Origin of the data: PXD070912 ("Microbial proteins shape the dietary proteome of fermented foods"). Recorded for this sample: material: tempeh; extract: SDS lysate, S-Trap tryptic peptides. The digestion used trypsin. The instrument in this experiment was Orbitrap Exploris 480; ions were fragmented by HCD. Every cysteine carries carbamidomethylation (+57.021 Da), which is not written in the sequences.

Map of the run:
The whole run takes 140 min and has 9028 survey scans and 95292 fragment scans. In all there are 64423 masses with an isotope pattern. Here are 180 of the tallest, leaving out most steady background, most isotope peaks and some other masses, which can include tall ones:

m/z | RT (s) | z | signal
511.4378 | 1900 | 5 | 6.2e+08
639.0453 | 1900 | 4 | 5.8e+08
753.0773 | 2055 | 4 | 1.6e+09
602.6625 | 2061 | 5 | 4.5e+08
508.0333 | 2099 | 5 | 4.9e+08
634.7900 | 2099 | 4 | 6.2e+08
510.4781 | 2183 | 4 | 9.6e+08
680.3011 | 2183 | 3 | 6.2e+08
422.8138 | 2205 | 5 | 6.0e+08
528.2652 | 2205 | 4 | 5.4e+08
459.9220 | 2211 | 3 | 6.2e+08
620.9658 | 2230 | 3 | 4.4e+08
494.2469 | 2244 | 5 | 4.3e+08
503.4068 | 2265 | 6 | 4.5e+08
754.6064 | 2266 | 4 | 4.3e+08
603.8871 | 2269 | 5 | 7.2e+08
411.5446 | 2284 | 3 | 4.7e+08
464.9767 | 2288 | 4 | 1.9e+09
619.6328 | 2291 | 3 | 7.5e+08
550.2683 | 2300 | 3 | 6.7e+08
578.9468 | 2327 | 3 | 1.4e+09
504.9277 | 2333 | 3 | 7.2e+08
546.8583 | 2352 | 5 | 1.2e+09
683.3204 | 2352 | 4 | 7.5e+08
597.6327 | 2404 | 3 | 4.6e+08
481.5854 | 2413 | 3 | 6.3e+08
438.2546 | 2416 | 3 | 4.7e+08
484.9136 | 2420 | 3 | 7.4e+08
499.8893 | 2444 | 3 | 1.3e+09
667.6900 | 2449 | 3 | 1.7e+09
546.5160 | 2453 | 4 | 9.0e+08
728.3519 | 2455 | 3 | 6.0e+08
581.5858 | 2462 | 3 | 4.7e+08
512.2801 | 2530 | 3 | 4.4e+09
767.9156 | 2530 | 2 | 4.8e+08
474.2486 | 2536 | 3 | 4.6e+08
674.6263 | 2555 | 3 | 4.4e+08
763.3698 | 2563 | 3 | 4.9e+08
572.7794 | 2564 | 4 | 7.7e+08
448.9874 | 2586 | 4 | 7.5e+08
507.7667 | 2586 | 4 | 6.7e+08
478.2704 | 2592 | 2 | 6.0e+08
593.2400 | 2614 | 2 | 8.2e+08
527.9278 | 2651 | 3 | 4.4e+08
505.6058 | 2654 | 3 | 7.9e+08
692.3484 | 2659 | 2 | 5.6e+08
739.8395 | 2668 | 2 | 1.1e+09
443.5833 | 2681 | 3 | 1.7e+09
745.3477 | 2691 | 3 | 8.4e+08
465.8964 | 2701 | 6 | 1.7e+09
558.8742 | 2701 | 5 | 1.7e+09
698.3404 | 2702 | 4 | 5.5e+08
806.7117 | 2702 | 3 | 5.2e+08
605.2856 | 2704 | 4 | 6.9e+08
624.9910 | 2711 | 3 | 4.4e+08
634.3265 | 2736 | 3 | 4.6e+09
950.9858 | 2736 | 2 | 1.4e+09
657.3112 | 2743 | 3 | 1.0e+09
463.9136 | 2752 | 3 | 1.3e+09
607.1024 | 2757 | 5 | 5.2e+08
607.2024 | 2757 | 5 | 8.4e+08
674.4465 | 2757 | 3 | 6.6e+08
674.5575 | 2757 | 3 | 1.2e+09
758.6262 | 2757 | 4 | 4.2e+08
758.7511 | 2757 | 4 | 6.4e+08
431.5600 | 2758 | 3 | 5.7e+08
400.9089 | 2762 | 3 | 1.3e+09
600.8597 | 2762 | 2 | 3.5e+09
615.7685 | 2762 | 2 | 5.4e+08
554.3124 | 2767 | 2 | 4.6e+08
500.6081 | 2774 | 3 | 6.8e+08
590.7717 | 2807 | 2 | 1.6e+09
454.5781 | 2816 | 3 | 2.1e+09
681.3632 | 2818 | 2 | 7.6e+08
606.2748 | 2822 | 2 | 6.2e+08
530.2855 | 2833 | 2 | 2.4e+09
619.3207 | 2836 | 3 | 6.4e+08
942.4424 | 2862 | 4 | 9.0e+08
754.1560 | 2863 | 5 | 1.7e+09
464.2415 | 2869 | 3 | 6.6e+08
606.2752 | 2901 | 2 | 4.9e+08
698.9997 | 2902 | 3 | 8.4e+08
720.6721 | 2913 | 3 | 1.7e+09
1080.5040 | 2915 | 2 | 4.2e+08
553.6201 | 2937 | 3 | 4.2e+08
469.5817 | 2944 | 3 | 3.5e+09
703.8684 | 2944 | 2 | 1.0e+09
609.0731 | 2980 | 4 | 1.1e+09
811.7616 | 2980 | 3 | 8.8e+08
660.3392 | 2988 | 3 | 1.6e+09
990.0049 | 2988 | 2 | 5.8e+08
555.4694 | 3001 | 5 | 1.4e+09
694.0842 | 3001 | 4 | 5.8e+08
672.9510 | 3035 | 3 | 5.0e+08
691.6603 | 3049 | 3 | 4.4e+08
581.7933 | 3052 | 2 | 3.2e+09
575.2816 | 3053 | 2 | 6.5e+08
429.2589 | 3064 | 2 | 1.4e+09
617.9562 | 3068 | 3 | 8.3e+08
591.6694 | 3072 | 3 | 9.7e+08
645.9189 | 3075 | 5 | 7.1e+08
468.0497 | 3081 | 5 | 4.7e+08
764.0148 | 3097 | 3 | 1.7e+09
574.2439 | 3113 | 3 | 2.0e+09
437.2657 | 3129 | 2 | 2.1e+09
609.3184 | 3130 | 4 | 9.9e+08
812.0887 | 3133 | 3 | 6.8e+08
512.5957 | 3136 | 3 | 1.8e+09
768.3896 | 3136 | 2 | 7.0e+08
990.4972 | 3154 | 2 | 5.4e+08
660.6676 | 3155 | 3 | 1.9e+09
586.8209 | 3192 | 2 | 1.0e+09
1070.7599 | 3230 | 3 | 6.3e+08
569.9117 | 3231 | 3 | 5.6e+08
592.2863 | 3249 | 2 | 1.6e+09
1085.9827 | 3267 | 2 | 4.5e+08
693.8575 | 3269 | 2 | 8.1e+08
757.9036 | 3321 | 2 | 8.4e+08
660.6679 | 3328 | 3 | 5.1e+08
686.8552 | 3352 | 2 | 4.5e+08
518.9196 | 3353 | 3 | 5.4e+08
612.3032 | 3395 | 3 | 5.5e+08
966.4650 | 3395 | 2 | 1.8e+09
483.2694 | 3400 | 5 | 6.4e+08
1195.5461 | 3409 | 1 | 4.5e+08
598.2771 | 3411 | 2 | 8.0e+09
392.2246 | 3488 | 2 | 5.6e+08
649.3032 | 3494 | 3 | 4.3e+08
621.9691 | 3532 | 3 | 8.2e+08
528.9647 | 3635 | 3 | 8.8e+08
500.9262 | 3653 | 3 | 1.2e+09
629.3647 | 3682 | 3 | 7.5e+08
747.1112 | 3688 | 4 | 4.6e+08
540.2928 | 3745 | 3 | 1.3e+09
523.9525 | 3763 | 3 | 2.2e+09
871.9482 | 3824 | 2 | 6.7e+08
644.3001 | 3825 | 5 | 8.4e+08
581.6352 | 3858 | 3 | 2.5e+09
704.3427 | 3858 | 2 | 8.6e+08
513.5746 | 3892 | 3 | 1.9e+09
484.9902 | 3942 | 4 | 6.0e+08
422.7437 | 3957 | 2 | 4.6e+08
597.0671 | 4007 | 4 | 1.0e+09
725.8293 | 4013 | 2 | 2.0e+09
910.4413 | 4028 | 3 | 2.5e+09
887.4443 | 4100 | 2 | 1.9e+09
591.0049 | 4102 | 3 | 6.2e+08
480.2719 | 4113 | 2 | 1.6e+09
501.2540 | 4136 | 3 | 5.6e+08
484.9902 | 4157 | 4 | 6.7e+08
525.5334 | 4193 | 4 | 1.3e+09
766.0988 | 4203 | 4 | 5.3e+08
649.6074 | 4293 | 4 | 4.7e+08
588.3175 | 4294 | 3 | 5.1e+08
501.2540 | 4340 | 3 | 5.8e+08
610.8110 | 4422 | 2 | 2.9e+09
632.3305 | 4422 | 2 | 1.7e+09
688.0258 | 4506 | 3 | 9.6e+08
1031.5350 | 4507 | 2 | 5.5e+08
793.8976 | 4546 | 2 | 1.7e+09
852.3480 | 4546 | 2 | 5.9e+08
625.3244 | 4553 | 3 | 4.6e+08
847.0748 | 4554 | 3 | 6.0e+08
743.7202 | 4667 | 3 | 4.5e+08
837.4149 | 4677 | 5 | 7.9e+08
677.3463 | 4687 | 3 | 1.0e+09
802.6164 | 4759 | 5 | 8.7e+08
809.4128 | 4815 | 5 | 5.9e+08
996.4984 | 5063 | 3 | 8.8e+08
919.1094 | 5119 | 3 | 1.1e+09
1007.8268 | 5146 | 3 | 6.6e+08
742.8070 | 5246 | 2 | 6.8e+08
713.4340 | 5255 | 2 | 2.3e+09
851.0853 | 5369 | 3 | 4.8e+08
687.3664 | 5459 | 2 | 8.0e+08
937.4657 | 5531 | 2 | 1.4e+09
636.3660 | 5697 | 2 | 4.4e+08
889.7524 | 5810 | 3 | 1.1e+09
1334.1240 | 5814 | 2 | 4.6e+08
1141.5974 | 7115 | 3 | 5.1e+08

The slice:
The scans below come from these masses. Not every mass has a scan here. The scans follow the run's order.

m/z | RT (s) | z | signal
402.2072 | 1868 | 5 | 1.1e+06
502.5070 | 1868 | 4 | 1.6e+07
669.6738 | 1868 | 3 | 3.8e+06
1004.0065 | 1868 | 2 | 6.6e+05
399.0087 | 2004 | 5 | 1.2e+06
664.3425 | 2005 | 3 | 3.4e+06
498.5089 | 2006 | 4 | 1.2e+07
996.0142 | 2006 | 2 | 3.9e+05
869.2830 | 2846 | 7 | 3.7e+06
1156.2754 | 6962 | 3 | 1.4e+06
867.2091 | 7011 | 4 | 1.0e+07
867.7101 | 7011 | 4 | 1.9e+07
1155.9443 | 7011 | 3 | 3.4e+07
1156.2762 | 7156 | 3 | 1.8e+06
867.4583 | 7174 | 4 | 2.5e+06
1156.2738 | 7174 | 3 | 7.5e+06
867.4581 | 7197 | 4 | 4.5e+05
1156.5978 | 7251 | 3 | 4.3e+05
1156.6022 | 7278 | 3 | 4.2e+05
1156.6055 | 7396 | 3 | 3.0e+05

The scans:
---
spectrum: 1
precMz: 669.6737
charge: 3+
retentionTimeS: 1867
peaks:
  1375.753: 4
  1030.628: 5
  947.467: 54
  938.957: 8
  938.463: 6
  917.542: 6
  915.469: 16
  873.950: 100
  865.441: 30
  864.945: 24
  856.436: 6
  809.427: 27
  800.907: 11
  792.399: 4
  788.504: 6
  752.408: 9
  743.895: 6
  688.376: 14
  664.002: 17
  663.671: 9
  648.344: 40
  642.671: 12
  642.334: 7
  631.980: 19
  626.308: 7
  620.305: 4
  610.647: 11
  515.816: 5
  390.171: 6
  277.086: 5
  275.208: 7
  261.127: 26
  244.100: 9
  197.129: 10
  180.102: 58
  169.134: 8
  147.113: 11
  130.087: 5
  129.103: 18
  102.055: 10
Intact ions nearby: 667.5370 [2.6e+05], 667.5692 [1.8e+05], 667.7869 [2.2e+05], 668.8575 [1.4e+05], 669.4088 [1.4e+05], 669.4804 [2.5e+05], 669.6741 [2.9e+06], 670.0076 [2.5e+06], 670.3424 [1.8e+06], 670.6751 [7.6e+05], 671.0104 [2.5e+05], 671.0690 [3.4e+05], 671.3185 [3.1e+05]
ID: IM[+15.9949]ENQSEELEEKQKKK, probability 99%
Interpreted peaks: imm E = 102.06, y1-H2O = 129.10, y1-NH3 = 130.09, y1 = 147.11, b2-CH4SO = 197.13, b2 = 261.13, y2 = 275.21, internal M[+15.9949]E = 277.09, b3 = 390.17, y8^2 = 515.82, y15^3 = 631.98, p-CH4SO^3 = 648.34, p-H2O^3 = 663.67, p-NH3^3 = 664.00, y11^2 = 688.38, y12-NH3^2 = 743.90, y12^2 = 752.41, y6 = 788.50, y13-NH3^2 = 800.91, y13^2 = 809.43, y14-H2O^2 = 864.95, y14-NH3^2 = 865.44, y14^2 = 873.95, y15-CH4SO^2 = 915.47, y7 = 917.54, y15-H2O^2 = 938.46, y15-NH3^2 = 938.96, y15^2 = 947.47, y8 = 1030.63, y11 = 1375.75

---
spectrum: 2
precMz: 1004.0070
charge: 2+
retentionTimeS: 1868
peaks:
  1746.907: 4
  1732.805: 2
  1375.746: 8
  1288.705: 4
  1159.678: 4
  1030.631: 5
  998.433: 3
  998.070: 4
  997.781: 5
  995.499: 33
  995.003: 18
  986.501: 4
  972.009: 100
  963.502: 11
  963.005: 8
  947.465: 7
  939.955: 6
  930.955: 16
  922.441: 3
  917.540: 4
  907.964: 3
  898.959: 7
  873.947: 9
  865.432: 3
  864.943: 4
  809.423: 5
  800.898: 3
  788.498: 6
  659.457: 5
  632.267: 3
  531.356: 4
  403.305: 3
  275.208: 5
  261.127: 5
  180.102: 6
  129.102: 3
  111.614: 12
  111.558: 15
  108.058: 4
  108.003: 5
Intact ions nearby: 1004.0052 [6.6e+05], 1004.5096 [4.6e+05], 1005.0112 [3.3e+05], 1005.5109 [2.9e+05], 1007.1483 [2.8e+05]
The same neutral mass as scan 1, in a different charge state and at about the same time. The peaks in common include scan 1's y2, y6, y7, y8, y11, y13^2, y14^2 and y15^2.
ID: IM[+15.9949]ENQSEELEEKQKKK, probability 99%
Interpreted peaks: y1-H2O = 129.10, b2 = 261.13, y2 = 275.21, y3 = 403.31, y4 = 531.36, b5 = 632.27, y5 = 659.46, y6 = 788.50, y13^2 = 809.42, y14-H2O^2 = 864.94, y14-NH3^2 = 865.43, y14^2 = 873.95, y7 = 917.54, b15-NH3^2 = 922.44, b15^2 = 930.96, y15^2 = 947.47, p-CH4SO^2 = 972.01, p-H2O^2 = 995.00, p-NH3^2 = 995.50, y8 = 1030.63, y9 = 1159.68, y10 = 1288.71, y11 = 1375.75, b14 = 1732.81, y14 = 1746.91

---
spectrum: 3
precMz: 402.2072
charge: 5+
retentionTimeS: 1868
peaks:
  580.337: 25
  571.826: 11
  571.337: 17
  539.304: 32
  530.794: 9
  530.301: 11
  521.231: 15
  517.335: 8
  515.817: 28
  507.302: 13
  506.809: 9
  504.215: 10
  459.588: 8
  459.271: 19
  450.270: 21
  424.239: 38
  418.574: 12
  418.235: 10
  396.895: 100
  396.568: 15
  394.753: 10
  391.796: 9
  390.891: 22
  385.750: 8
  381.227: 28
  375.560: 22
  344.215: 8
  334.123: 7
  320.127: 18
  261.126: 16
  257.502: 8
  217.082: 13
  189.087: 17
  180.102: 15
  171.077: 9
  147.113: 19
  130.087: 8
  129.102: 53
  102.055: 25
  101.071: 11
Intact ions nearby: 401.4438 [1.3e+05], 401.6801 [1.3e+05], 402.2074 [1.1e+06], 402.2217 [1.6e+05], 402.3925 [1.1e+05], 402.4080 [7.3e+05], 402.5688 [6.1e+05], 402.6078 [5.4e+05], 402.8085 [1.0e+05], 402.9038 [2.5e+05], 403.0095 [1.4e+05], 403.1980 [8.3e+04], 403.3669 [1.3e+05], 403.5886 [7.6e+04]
Same neutral mass as scan 1, in a different charge state and at about the same time. Recurring here: scan 1's b2, y1 and y8^2.
ID: IM[+15.9949]ENQSEELEEKQKKK, probability 90%
Interpreted peaks: imm Q = 101.07, imm E = 102.06, y1-H2O = 129.10, y1-NH3 = 130.09, y1 = 147.11, b2 = 261.13, y8^3 = 344.22, y6-H2O^2 = 385.75, y6^2 = 394.75, y7-H2O^2 = 450.27, y7^2 = 459.27, b4 = 504.22, y8-H2O^2 = 506.81, y8-NH3^2 = 507.30, y8^2 = 515.82, y9-H2O^2 = 571.34, y9-NH3^2 = 571.83, y9^2 = 580.34

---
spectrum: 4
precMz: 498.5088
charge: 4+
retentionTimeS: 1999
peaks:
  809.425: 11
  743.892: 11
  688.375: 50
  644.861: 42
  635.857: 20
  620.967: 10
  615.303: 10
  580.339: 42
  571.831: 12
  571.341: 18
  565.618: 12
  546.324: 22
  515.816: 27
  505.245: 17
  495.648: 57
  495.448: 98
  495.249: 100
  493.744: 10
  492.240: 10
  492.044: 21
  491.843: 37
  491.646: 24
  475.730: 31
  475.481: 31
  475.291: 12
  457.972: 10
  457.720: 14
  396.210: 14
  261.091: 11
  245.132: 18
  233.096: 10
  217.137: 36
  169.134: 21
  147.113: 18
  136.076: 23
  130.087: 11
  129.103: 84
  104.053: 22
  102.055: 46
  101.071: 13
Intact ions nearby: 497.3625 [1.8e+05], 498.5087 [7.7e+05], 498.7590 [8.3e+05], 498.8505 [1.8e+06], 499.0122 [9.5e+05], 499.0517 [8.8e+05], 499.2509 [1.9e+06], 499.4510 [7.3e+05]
Relative to scan 1, the neutral mass is about 15.99 Da lighter. Shared peaks include that scan's y1, y8^2, y11^2 and y13^2. Moved by the same mass: scan 1's b2 to 245.13.
ID: IMENQSEELEEKQKKK, probability 90%
Interpreted peaks: imm Q = 101.07, imm E = 102.06, imm M = 104.05, y1-H2O = 129.10, y1-NH3 = 130.09, y1 = 147.11, a2 = 217.14, b2 = 245.13, y8^2 = 515.82, y9-NH3^2 = 571.83, y9^2 = 580.34, y10-H2O^2 = 635.86, y10^2 = 644.86, y11^2 = 688.38, y12-NH3^2 = 743.89, y13^2 = 809.43

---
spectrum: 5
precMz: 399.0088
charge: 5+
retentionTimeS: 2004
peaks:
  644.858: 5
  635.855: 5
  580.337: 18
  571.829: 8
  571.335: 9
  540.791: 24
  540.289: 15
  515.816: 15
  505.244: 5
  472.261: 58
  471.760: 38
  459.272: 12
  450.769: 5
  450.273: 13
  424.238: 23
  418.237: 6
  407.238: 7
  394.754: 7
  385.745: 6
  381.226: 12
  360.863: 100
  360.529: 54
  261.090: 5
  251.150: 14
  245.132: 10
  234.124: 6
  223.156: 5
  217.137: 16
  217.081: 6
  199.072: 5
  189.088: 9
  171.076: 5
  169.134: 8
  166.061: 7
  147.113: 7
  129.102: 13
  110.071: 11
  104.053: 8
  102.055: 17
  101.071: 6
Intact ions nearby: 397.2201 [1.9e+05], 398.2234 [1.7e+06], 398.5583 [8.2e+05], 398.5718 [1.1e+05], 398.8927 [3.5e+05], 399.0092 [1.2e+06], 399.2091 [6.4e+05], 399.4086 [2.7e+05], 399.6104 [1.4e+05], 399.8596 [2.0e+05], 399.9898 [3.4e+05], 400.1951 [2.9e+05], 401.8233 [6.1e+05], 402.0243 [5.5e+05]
Same neutral mass as scan 4, in a different charge state and at about the same time. Shared peaks include that scan's b2, y1, y8^2, y9^2 and y10^2.
ID: IMENQSEELEEKQKKK, probability 90%
Interpreted peaks: imm Q = 101.07, imm E = 102.06, imm M = 104.05, y1-H2O = 129.10, y1 = 147.11, a2 = 217.14, b2 = 245.13, y6-H2O^2 = 385.75, y6^2 = 394.75, y7-H2O^2 = 450.27, y7^2 = 459.27, y8^2 = 515.82, y9-H2O^2 = 571.34, y9-NH3^2 = 571.83, y9^2 = 580.34, y10-H2O^2 = 635.86, y10^2 = 644.86

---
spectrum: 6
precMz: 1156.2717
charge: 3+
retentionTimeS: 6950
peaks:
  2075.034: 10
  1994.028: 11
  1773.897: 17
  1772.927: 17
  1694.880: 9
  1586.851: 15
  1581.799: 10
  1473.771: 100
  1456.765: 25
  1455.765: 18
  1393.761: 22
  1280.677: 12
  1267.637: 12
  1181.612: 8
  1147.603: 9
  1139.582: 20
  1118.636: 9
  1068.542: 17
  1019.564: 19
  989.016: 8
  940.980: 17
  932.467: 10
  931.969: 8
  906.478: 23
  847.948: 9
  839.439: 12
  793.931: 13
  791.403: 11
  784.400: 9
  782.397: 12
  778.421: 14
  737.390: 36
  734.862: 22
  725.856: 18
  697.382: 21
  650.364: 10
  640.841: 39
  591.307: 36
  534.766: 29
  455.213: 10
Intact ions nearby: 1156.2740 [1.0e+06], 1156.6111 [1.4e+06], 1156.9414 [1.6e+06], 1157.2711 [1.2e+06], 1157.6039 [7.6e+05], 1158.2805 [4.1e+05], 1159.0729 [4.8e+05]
ID: TNDRPSIGNLAGANSLLN[+0.9840]ALPEEVIQQTFNLR, probability 85% / anything else, probability 15%
Interpreted peaks: internal PEEV = 455.21, y5 = 650.36, b15-H2O^2 = 725.86, b15^2 = 734.86, y12^2 = 737.39, y6 = 778.42, b16-H2O^2 = 782.40, b7 = 784.40, b16^2 = 791.40, y13^2 = 793.93, b17-NH3^2 = 839.44, b17^2 = 847.95, y7 = 906.48, b19-H2O^2 = 931.97, b19-NH3^2 = 932.47, b19^2 = 940.98, b20-NH3^2 = 989.02, y8 = 1019.56, b10 = 1068.54, y9 = 1118.64, b11 = 1139.58, b13 = 1267.64, y12-H2O = 1455.77, y12-H2O M+1 = 1456.77, y12 = 1473.77, b16 = 1581.80, y13 = 1586.85, b17 = 1694.88, y15 = 1772.93, b20 = 1994.03

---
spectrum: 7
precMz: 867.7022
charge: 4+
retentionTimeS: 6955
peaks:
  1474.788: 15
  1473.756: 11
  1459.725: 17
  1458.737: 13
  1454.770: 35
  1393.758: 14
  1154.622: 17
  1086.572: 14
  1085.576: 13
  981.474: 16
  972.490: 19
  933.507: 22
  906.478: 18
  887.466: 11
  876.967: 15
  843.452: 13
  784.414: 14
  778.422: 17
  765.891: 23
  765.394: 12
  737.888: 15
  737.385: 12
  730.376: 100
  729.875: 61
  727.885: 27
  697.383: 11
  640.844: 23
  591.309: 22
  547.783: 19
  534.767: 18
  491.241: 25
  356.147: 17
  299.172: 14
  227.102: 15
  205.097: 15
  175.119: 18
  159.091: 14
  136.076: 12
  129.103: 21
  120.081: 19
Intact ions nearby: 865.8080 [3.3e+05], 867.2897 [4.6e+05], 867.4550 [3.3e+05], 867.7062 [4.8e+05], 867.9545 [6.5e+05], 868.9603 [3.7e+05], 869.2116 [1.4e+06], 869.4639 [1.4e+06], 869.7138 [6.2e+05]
ID: TNDRPSIGNLAGAN[+0.9840]SLLN[+0.9840]ALPEEVIQQTFNLR, probability 20% / TNDRPSIGNLAGAN[+0.9840]SLLNALPEEVIQQTFNLR isolated at M+1, probability 5% / TNDRPSIGNLAGANSLLN[+0.9840]ALPEEVIQQTFNLR isolated at M+1, probability 5% / TN[+0.9840]DRPSIGNLAGAN[+0.9840]SLLNALPEEVIQQTFNLR, probability 5% / anything else, probability 65%
Interpreted peaks (first sequence): imm F = 120.08, y1 = 175.12, b10^2 = 534.77, y12^2 = 737.39, y12^2 M+1 = 737.89, y6 = 778.42, y7 = 906.48, y12 = 1473.76

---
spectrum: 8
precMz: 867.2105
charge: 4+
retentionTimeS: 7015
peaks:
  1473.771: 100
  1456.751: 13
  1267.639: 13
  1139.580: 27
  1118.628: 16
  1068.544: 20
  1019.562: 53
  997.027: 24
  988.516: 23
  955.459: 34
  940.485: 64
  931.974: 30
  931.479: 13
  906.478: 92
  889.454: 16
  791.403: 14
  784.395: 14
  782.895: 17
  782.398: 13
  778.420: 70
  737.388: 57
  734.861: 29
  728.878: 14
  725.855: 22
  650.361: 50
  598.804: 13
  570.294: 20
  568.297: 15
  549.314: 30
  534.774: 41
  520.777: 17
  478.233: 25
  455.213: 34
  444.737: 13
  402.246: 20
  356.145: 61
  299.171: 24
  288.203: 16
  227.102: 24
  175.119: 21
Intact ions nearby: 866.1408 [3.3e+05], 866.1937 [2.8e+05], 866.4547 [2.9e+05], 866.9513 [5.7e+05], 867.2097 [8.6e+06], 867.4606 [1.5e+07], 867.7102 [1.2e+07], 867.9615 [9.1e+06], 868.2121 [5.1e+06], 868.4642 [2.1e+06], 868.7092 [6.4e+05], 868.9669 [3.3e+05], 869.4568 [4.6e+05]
Relative to scan 6, this peptide measures about 0.98 Da lighter. The peaks in common include scan 6's b16^2, y5, y6, y7, y8, y9, y12 and y12^2. Shifted by that mass, divided by the ion's charge: that scan's b19^2 to 940.49.
ID: TNDRPSIGNLAGANSLLNALPEEVIQQTFNLR, probability 99%
Interpreted peaks: y1 = 175.12, internal PE = 227.10, y2 = 288.20, internal NLA = 299.17, internal PEE = 356.15, y3 = 402.25, y7-H2O^2 = 444.74, internal PEEV = 455.21, b9^2 = 478.23, b10^2 = 534.77, y4 = 549.31, internal PEEVI = 568.30, b11^2 = 570.29, b12^2 = 598.80, y5 = 650.36, b15-H2O^2 = 725.86, y12-NH3^2 = 728.88, b15^2 = 734.86, y12^2 = 737.39, y6 = 778.42, b16-H2O^2 = 782.40, b16-NH3^2 = 782.90, b7 = 784.40, b16^2 = 791.40, y7-NH3 = 889.45, y7 = 906.48, b19-H2O^2 = 931.48, b19-NH3^2 = 931.97, b19^2 = 940.49, b9 = 955.46, b20-NH3^2 = 988.52, b20^2 = 997.03, y8 = 1019.56, b10 = 1068.54, y9 = 1118.63, b11 = 1139.58, b13 = 1267.64, y12-NH3 = 1456.75, y12 = 1473.77

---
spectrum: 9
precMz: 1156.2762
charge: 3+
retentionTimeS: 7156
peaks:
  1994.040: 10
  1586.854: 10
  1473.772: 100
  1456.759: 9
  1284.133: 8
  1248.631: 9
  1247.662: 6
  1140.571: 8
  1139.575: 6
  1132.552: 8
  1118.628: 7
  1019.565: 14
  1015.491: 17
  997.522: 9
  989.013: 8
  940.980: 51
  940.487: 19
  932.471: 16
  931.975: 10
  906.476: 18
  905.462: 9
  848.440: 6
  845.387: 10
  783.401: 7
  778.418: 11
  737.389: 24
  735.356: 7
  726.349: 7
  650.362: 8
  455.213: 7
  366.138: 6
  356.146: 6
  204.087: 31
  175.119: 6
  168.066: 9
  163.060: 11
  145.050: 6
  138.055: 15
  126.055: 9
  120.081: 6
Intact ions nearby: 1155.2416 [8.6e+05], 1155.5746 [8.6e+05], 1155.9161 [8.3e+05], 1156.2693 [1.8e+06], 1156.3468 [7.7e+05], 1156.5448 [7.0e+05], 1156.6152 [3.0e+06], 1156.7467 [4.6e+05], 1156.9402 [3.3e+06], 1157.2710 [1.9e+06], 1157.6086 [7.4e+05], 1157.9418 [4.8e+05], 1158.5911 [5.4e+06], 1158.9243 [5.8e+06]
ID: TNDRPSIGN[+0.9840]LAGANSLLNALPEEVIQQTFNLR, probability 30% / TN[+0.9840]DRPSIGNLAGANSLLNALPEEVIQQTFNLR, probability 30% / TNDRPSIGNLAGAN[+0.9840]SLLNALPEEVIQQTFNLR, probability 20% / anything else, probability 20%
The fragments leave the site open.
Interpreted peaks (first sequence): imm F = 120.08, y1 = 175.12, internal PEE = 356.15, internal PEEV = 455.21, y5 = 650.36, b15-H2O^2 = 726.35, b15^2 = 735.36, y12^2 = 737.39, y6 = 778.42, b17^2 = 848.44, b18^2 = 905.46, y7 = 906.48, b19-H2O^2 = 931.98, b19-NH3^2 = 932.47, b19^2 = 940.98, b20-NH3^2 = 989.01, b20^2 = 997.52, y8 = 1019.57, y9 = 1118.63, b11 = 1140.57, y10 = 1247.66, y12-NH3 = 1456.76, y12 = 1473.77, y13 = 1586.85, b20 = 1994.04

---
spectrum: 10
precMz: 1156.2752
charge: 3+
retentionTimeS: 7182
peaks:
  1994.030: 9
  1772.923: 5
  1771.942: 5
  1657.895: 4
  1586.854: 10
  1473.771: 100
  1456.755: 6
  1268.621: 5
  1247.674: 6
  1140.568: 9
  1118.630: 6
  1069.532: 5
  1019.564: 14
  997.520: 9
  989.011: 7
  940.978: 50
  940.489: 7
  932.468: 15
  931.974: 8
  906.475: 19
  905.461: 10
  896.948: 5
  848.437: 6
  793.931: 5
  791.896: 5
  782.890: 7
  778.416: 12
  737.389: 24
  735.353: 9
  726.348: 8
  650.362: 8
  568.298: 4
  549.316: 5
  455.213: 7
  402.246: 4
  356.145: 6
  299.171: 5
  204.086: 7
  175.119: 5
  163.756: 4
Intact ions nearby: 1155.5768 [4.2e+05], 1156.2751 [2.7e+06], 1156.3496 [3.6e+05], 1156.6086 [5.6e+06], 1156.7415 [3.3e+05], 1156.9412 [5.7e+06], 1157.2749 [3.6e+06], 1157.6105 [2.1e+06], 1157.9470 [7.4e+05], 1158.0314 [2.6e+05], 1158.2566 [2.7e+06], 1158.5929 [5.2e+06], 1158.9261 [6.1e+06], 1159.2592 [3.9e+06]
ID: TN[+0.9840]DRPSIGNLAGANSLLNALPEEVIQQTFNLR, probability 45% / TNDRPSIGN[+0.9840]LAGANSLLNALPEEVIQQTFNLR, probability 45%
The fragments leave the site open.
Interpreted peaks (first sequence): y1 = 175.12, internal NLA = 299.17, internal PEE = 356.15, y3 = 402.25, internal PEEV = 455.21, y4 = 549.32, internal PEEVI = 568.30, y5 = 650.36, b15-H2O^2 = 726.35, b15^2 = 735.35, y12^2 = 737.39, y6 = 778.42, b16-H2O^2 = 782.89, b16^2 = 791.90, y13^2 = 793.93, b17^2 = 848.44, b18-NH3^2 = 896.95, b18^2 = 905.46, y7 = 906.48, b19-H2O^2 = 931.97, b19-NH3^2 = 932.47, b19^2 = 940.98, b20-NH3^2 = 989.01, b20^2 = 997.52, y8 = 1019.56, b10 = 1069.53, y9 = 1118.63, b11 = 1140.57, y10 = 1247.67, b13 = 1268.62, y12-NH3 = 1456.76, y12 = 1473.77, y13 = 1586.85, y14 = 1657.90, y15 = 1771.94, b20 = 1994.03

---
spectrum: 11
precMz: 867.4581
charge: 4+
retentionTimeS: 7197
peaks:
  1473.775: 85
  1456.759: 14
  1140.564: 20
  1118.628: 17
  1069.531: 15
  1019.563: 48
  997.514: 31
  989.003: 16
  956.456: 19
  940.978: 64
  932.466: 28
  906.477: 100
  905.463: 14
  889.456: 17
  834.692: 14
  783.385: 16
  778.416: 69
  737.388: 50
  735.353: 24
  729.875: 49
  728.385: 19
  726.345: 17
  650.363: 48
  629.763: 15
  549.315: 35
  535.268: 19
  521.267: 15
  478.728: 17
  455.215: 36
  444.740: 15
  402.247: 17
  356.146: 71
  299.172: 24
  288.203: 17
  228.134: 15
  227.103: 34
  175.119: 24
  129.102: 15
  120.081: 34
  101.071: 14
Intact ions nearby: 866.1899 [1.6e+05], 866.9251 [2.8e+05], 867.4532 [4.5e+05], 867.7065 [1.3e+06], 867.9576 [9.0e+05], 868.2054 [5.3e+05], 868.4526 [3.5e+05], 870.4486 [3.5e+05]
ID: TN[+0.9840]DRPSIGNLAGANSLLNALPEEVIQQTFNLR, probability 50% / TNDRPSIGN[+0.9840]LAGANSLLNALPEEVIQQTFNLR, probability 45%
The fragments leave the site open.
Interpreted peaks (first sequence): imm Q = 101.07, imm F = 120.08, y1 = 175.12, internal PE = 227.10, internal NL = 228.13, y2 = 288.20, internal NLA = 299.17, internal PEE = 356.15, y3 = 402.25, y7-H2O^2 = 444.74, internal PEEV = 455.22, b9^2 = 478.73, b10^2 = 535.27, y4 = 549.32, y5 = 650.36, b15-H2O^2 = 726.35, y12-H2O^2 = 728.39, b15^2 = 735.35, y12^2 = 737.39, y6 = 778.42, b16-NH3^2 = 783.39, y7-NH3 = 889.46, b18^2 = 905.46, y7 = 906.48, b19-NH3^2 = 932.47, b19^2 = 940.98, b9 = 956.46, b20-NH3^2 = 989.00, b20^2 = 997.51, y8 = 1019.56, b10 = 1069.53, y9 = 1118.63, b11 = 1140.56, y12-NH3 = 1456.76, y12 = 1473.78

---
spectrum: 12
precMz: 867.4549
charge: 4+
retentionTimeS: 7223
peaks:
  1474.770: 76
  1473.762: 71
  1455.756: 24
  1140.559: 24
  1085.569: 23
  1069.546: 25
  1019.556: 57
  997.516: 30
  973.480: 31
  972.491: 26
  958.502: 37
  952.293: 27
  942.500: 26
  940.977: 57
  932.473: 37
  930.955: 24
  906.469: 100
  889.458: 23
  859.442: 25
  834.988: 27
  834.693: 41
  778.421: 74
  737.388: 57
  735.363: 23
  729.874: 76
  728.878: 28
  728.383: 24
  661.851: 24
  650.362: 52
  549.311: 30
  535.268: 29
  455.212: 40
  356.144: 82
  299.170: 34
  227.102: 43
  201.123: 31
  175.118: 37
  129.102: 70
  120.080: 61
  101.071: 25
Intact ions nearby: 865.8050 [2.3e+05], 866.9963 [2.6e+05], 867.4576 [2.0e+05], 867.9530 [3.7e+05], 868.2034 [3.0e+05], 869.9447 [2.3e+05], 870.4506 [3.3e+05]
Same neutral mass as scan 6, at another charge, but 5 min later. A modification may sit on another residue here, which would move the fragments between the two sites. Shared peaks include scan 6's b19^2, y5, y6, y7, y8, y12 and y12^2.
ID: TN[+0.9840]DRPSIGNLAGANSLLNALPEEVIQQTFNLR, probability 55% / TNDRPSIGN[+0.9840]LAGANSLLNALPEEVIQQTFNLR, probability 25% / anything else, probability 20%
The fragments leave the site open.
Interpreted peaks (first sequence): imm Q = 101.07, imm F = 120.08, y1 = 175.12, internal SI = 201.12, internal PE = 227.10, internal NLA = 299.17, internal PEE = 356.14, internal PEEV = 455.21, b10^2 = 535.27, y4 = 549.31, y5 = 650.36, y12-H2O^2 = 728.38, y12-NH3^2 = 728.88, b15^2 = 735.36, y12^2 = 737.39, y6 = 778.42, y7-NH3 = 889.46, y7 = 906.47, b19-NH3^2 = 932.47, b19^2 = 940.98, b20^2 = 997.52, y8 = 1019.56, b10 = 1069.55, b11 = 1140.56, y12-H2O = 1455.76, y12 = 1473.76, y12 M+1 = 1474.77

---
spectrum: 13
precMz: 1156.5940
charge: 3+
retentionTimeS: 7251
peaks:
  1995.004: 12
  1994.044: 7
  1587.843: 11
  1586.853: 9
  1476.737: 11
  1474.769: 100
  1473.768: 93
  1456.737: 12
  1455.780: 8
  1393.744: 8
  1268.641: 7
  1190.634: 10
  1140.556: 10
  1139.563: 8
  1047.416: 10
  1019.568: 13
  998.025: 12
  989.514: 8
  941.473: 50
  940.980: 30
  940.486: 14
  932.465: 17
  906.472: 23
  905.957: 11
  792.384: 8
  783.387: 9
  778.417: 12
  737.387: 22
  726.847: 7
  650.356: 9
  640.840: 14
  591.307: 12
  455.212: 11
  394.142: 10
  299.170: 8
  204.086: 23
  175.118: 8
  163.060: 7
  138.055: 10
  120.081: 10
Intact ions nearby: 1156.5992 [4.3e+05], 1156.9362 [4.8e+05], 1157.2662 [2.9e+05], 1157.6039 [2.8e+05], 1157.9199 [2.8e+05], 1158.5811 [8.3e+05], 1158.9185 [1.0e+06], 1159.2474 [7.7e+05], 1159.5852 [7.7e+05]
ID: TNDRPSIGN[+0.9840]LAGAN[+0.9840]SLLNALPEEVIQQTFNLR, probability 40% / TN[+0.9840]DRPSIGNLAGAN[+0.9840]SLLNALPEEVIQQTFNLR, probability 35% / anything else, probability 25%
The fragments leave the site open.
Interpreted peaks (first sequence): imm F = 120.08, y1 = 175.12, internal LNA = 299.17, internal PEEV = 455.21, y5 = 650.36, b15-H2O^2 = 726.85, y12^2 = 737.39, y6 = 778.42, b16-H2O^2 = 783.39, b16^2 = 792.38, b18^2 = 905.96, y7 = 906.47, b19-H2O^2 = 932.47, b19^2 = 941.47, b20-NH3^2 = 989.51, b20^2 = 998.03, y8 = 1019.57, b11 = 1140.56, b13 = 1268.64, y12-H2O = 1455.78, y12-NH3 = 1456.74, y12 = 1473.77, y12 M+1 = 1474.77, y13 = 1586.85, y13 M+1 = 1587.84, b20 = 1995.00

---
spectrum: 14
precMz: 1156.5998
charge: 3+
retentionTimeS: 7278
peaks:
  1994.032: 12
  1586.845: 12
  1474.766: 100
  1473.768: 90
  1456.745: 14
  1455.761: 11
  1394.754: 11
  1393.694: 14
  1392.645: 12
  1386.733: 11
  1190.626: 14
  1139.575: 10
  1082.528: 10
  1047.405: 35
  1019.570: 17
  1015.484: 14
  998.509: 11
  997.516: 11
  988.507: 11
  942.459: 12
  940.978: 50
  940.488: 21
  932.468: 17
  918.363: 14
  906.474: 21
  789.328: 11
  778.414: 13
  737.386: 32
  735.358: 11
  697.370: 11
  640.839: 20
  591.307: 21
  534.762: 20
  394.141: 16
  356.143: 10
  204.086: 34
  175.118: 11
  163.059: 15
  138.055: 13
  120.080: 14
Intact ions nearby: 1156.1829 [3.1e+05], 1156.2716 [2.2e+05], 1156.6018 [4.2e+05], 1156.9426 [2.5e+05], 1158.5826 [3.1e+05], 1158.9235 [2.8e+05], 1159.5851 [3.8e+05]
ID: TNDRPSIGNLAGAN[+0.9840]SLLNALPEEVIQQTFNLR isolated at M+1, probability 80% / TNDRPSIGNLAGANSLLN[+0.9840]ALPEEVIQQTFNLR isolated at M+1, probability 10%
Interpreted peaks (first sequence): imm F = 120.08, y1 = 175.12, internal PEE = 356.14, b15^2 = 735.36, y12^2 = 737.39, y6 = 778.41, y7 = 906.47, b19-NH3^2 = 932.47, b19^2 = 940.98, b20-H2O^2 = 988.51, b20^2 = 997.52, y8 = 1019.57, b11 = 1139.58, y12-H2O = 1455.76, y12-NH3 = 1456.75, y12 = 1473.77, y12 M+1 = 1474.77, y13 = 1586.85, b20 = 1994.03

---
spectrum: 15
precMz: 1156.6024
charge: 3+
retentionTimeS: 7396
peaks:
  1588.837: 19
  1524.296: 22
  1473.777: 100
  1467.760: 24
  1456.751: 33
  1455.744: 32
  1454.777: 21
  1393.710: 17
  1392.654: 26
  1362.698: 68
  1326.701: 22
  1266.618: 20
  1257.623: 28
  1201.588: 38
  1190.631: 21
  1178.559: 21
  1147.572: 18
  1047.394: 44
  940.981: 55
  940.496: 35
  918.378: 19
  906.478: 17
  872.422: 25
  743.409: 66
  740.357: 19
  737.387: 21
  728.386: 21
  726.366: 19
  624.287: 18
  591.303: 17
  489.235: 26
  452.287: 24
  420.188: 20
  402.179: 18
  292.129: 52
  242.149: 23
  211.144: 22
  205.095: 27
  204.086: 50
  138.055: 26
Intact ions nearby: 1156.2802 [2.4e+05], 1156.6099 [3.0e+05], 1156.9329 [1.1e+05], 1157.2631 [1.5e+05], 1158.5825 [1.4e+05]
ID: TNDRPSIGNLAGAN[+0.9840]SLLNALPEEVIQQTFNLR isolated at M+1, probability 25% / TNDRPSIGNLAGANSLLN[+0.9840]ALPEEVIQQTFNLR isolated at M+1, probability 20% / anything else, probability 55%
Interpreted peaks (first sequence): internal LAG = 242.15, y12-H2O^2 = 728.39, y12^2 = 737.39, y7 = 906.48, b19^2 = 940.98, y12-H2O = 1455.74, y12-NH3 = 1456.75, y12 = 1473.78, b29-H2O^2 = 1524.30

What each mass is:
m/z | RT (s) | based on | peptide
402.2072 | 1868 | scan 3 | IM[+15.9949]ENQSEELEEKQKKK
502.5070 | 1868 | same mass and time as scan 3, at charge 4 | IM[+15.9949]ENQSEELEEKQKKK
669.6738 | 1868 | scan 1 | IM[+15.9949]ENQSEELEEKQKKK
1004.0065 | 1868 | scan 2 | IM[+15.9949]ENQSEELEEKQKKK
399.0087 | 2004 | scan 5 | IMENQSEELEEKQKKK
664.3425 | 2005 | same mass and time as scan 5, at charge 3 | IMENQSEELEEKQKKK
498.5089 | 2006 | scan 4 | IMENQSEELEEKQKKK
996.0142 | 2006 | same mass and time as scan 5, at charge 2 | IMENQSEELEEKQKKK
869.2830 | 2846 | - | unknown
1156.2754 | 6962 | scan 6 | TNDRPSIGNLAGANSLLN[+0.9840]ALPEEVIQQTFNLR
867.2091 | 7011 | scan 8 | TNDRPSIGNLAGANSLLNALPEEVIQQTFNLR
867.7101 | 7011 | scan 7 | TNDRPSIGNLAGAN[+0.9840]SLLN[+0.9840]ALPEEVIQQTFNLR (only a guess)
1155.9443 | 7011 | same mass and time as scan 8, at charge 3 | TNDRPSIGNLAGANSLLNALPEEVIQQTFNLR
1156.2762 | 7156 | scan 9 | TNDRPSIGN[+0.9840]LAGANSLLNALPEEVIQQTFNLR (only a guess)
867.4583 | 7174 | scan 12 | TN[+0.9840]DRPSIGNLAGANSLLNALPEEVIQQTFNLR (uncertain)
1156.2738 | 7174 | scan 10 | TN[+0.9840]DRPSIGNLAGANSLLNALPEEVIQQTFNLR (site uncertain)
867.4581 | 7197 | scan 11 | TN[+0.9840]DRPSIGNLAGANSLLNALPEEVIQQTFNLR (site uncertain)
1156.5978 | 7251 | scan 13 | TNDRPSIGN[+0.9840]LAGAN[+0.9840]SLLNALPEEVIQQTFNLR (only a guess)
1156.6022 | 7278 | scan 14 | TNDRPSIGNLAGAN[+0.9840]SLLNALPEEVIQQTFNLR isolated at M+1 (uncertain)
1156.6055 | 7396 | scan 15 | TNDRPSIGNLAGAN[+0.9840]SLLNALPEEVIQQTFNLR isolated at M+1 (only a guess)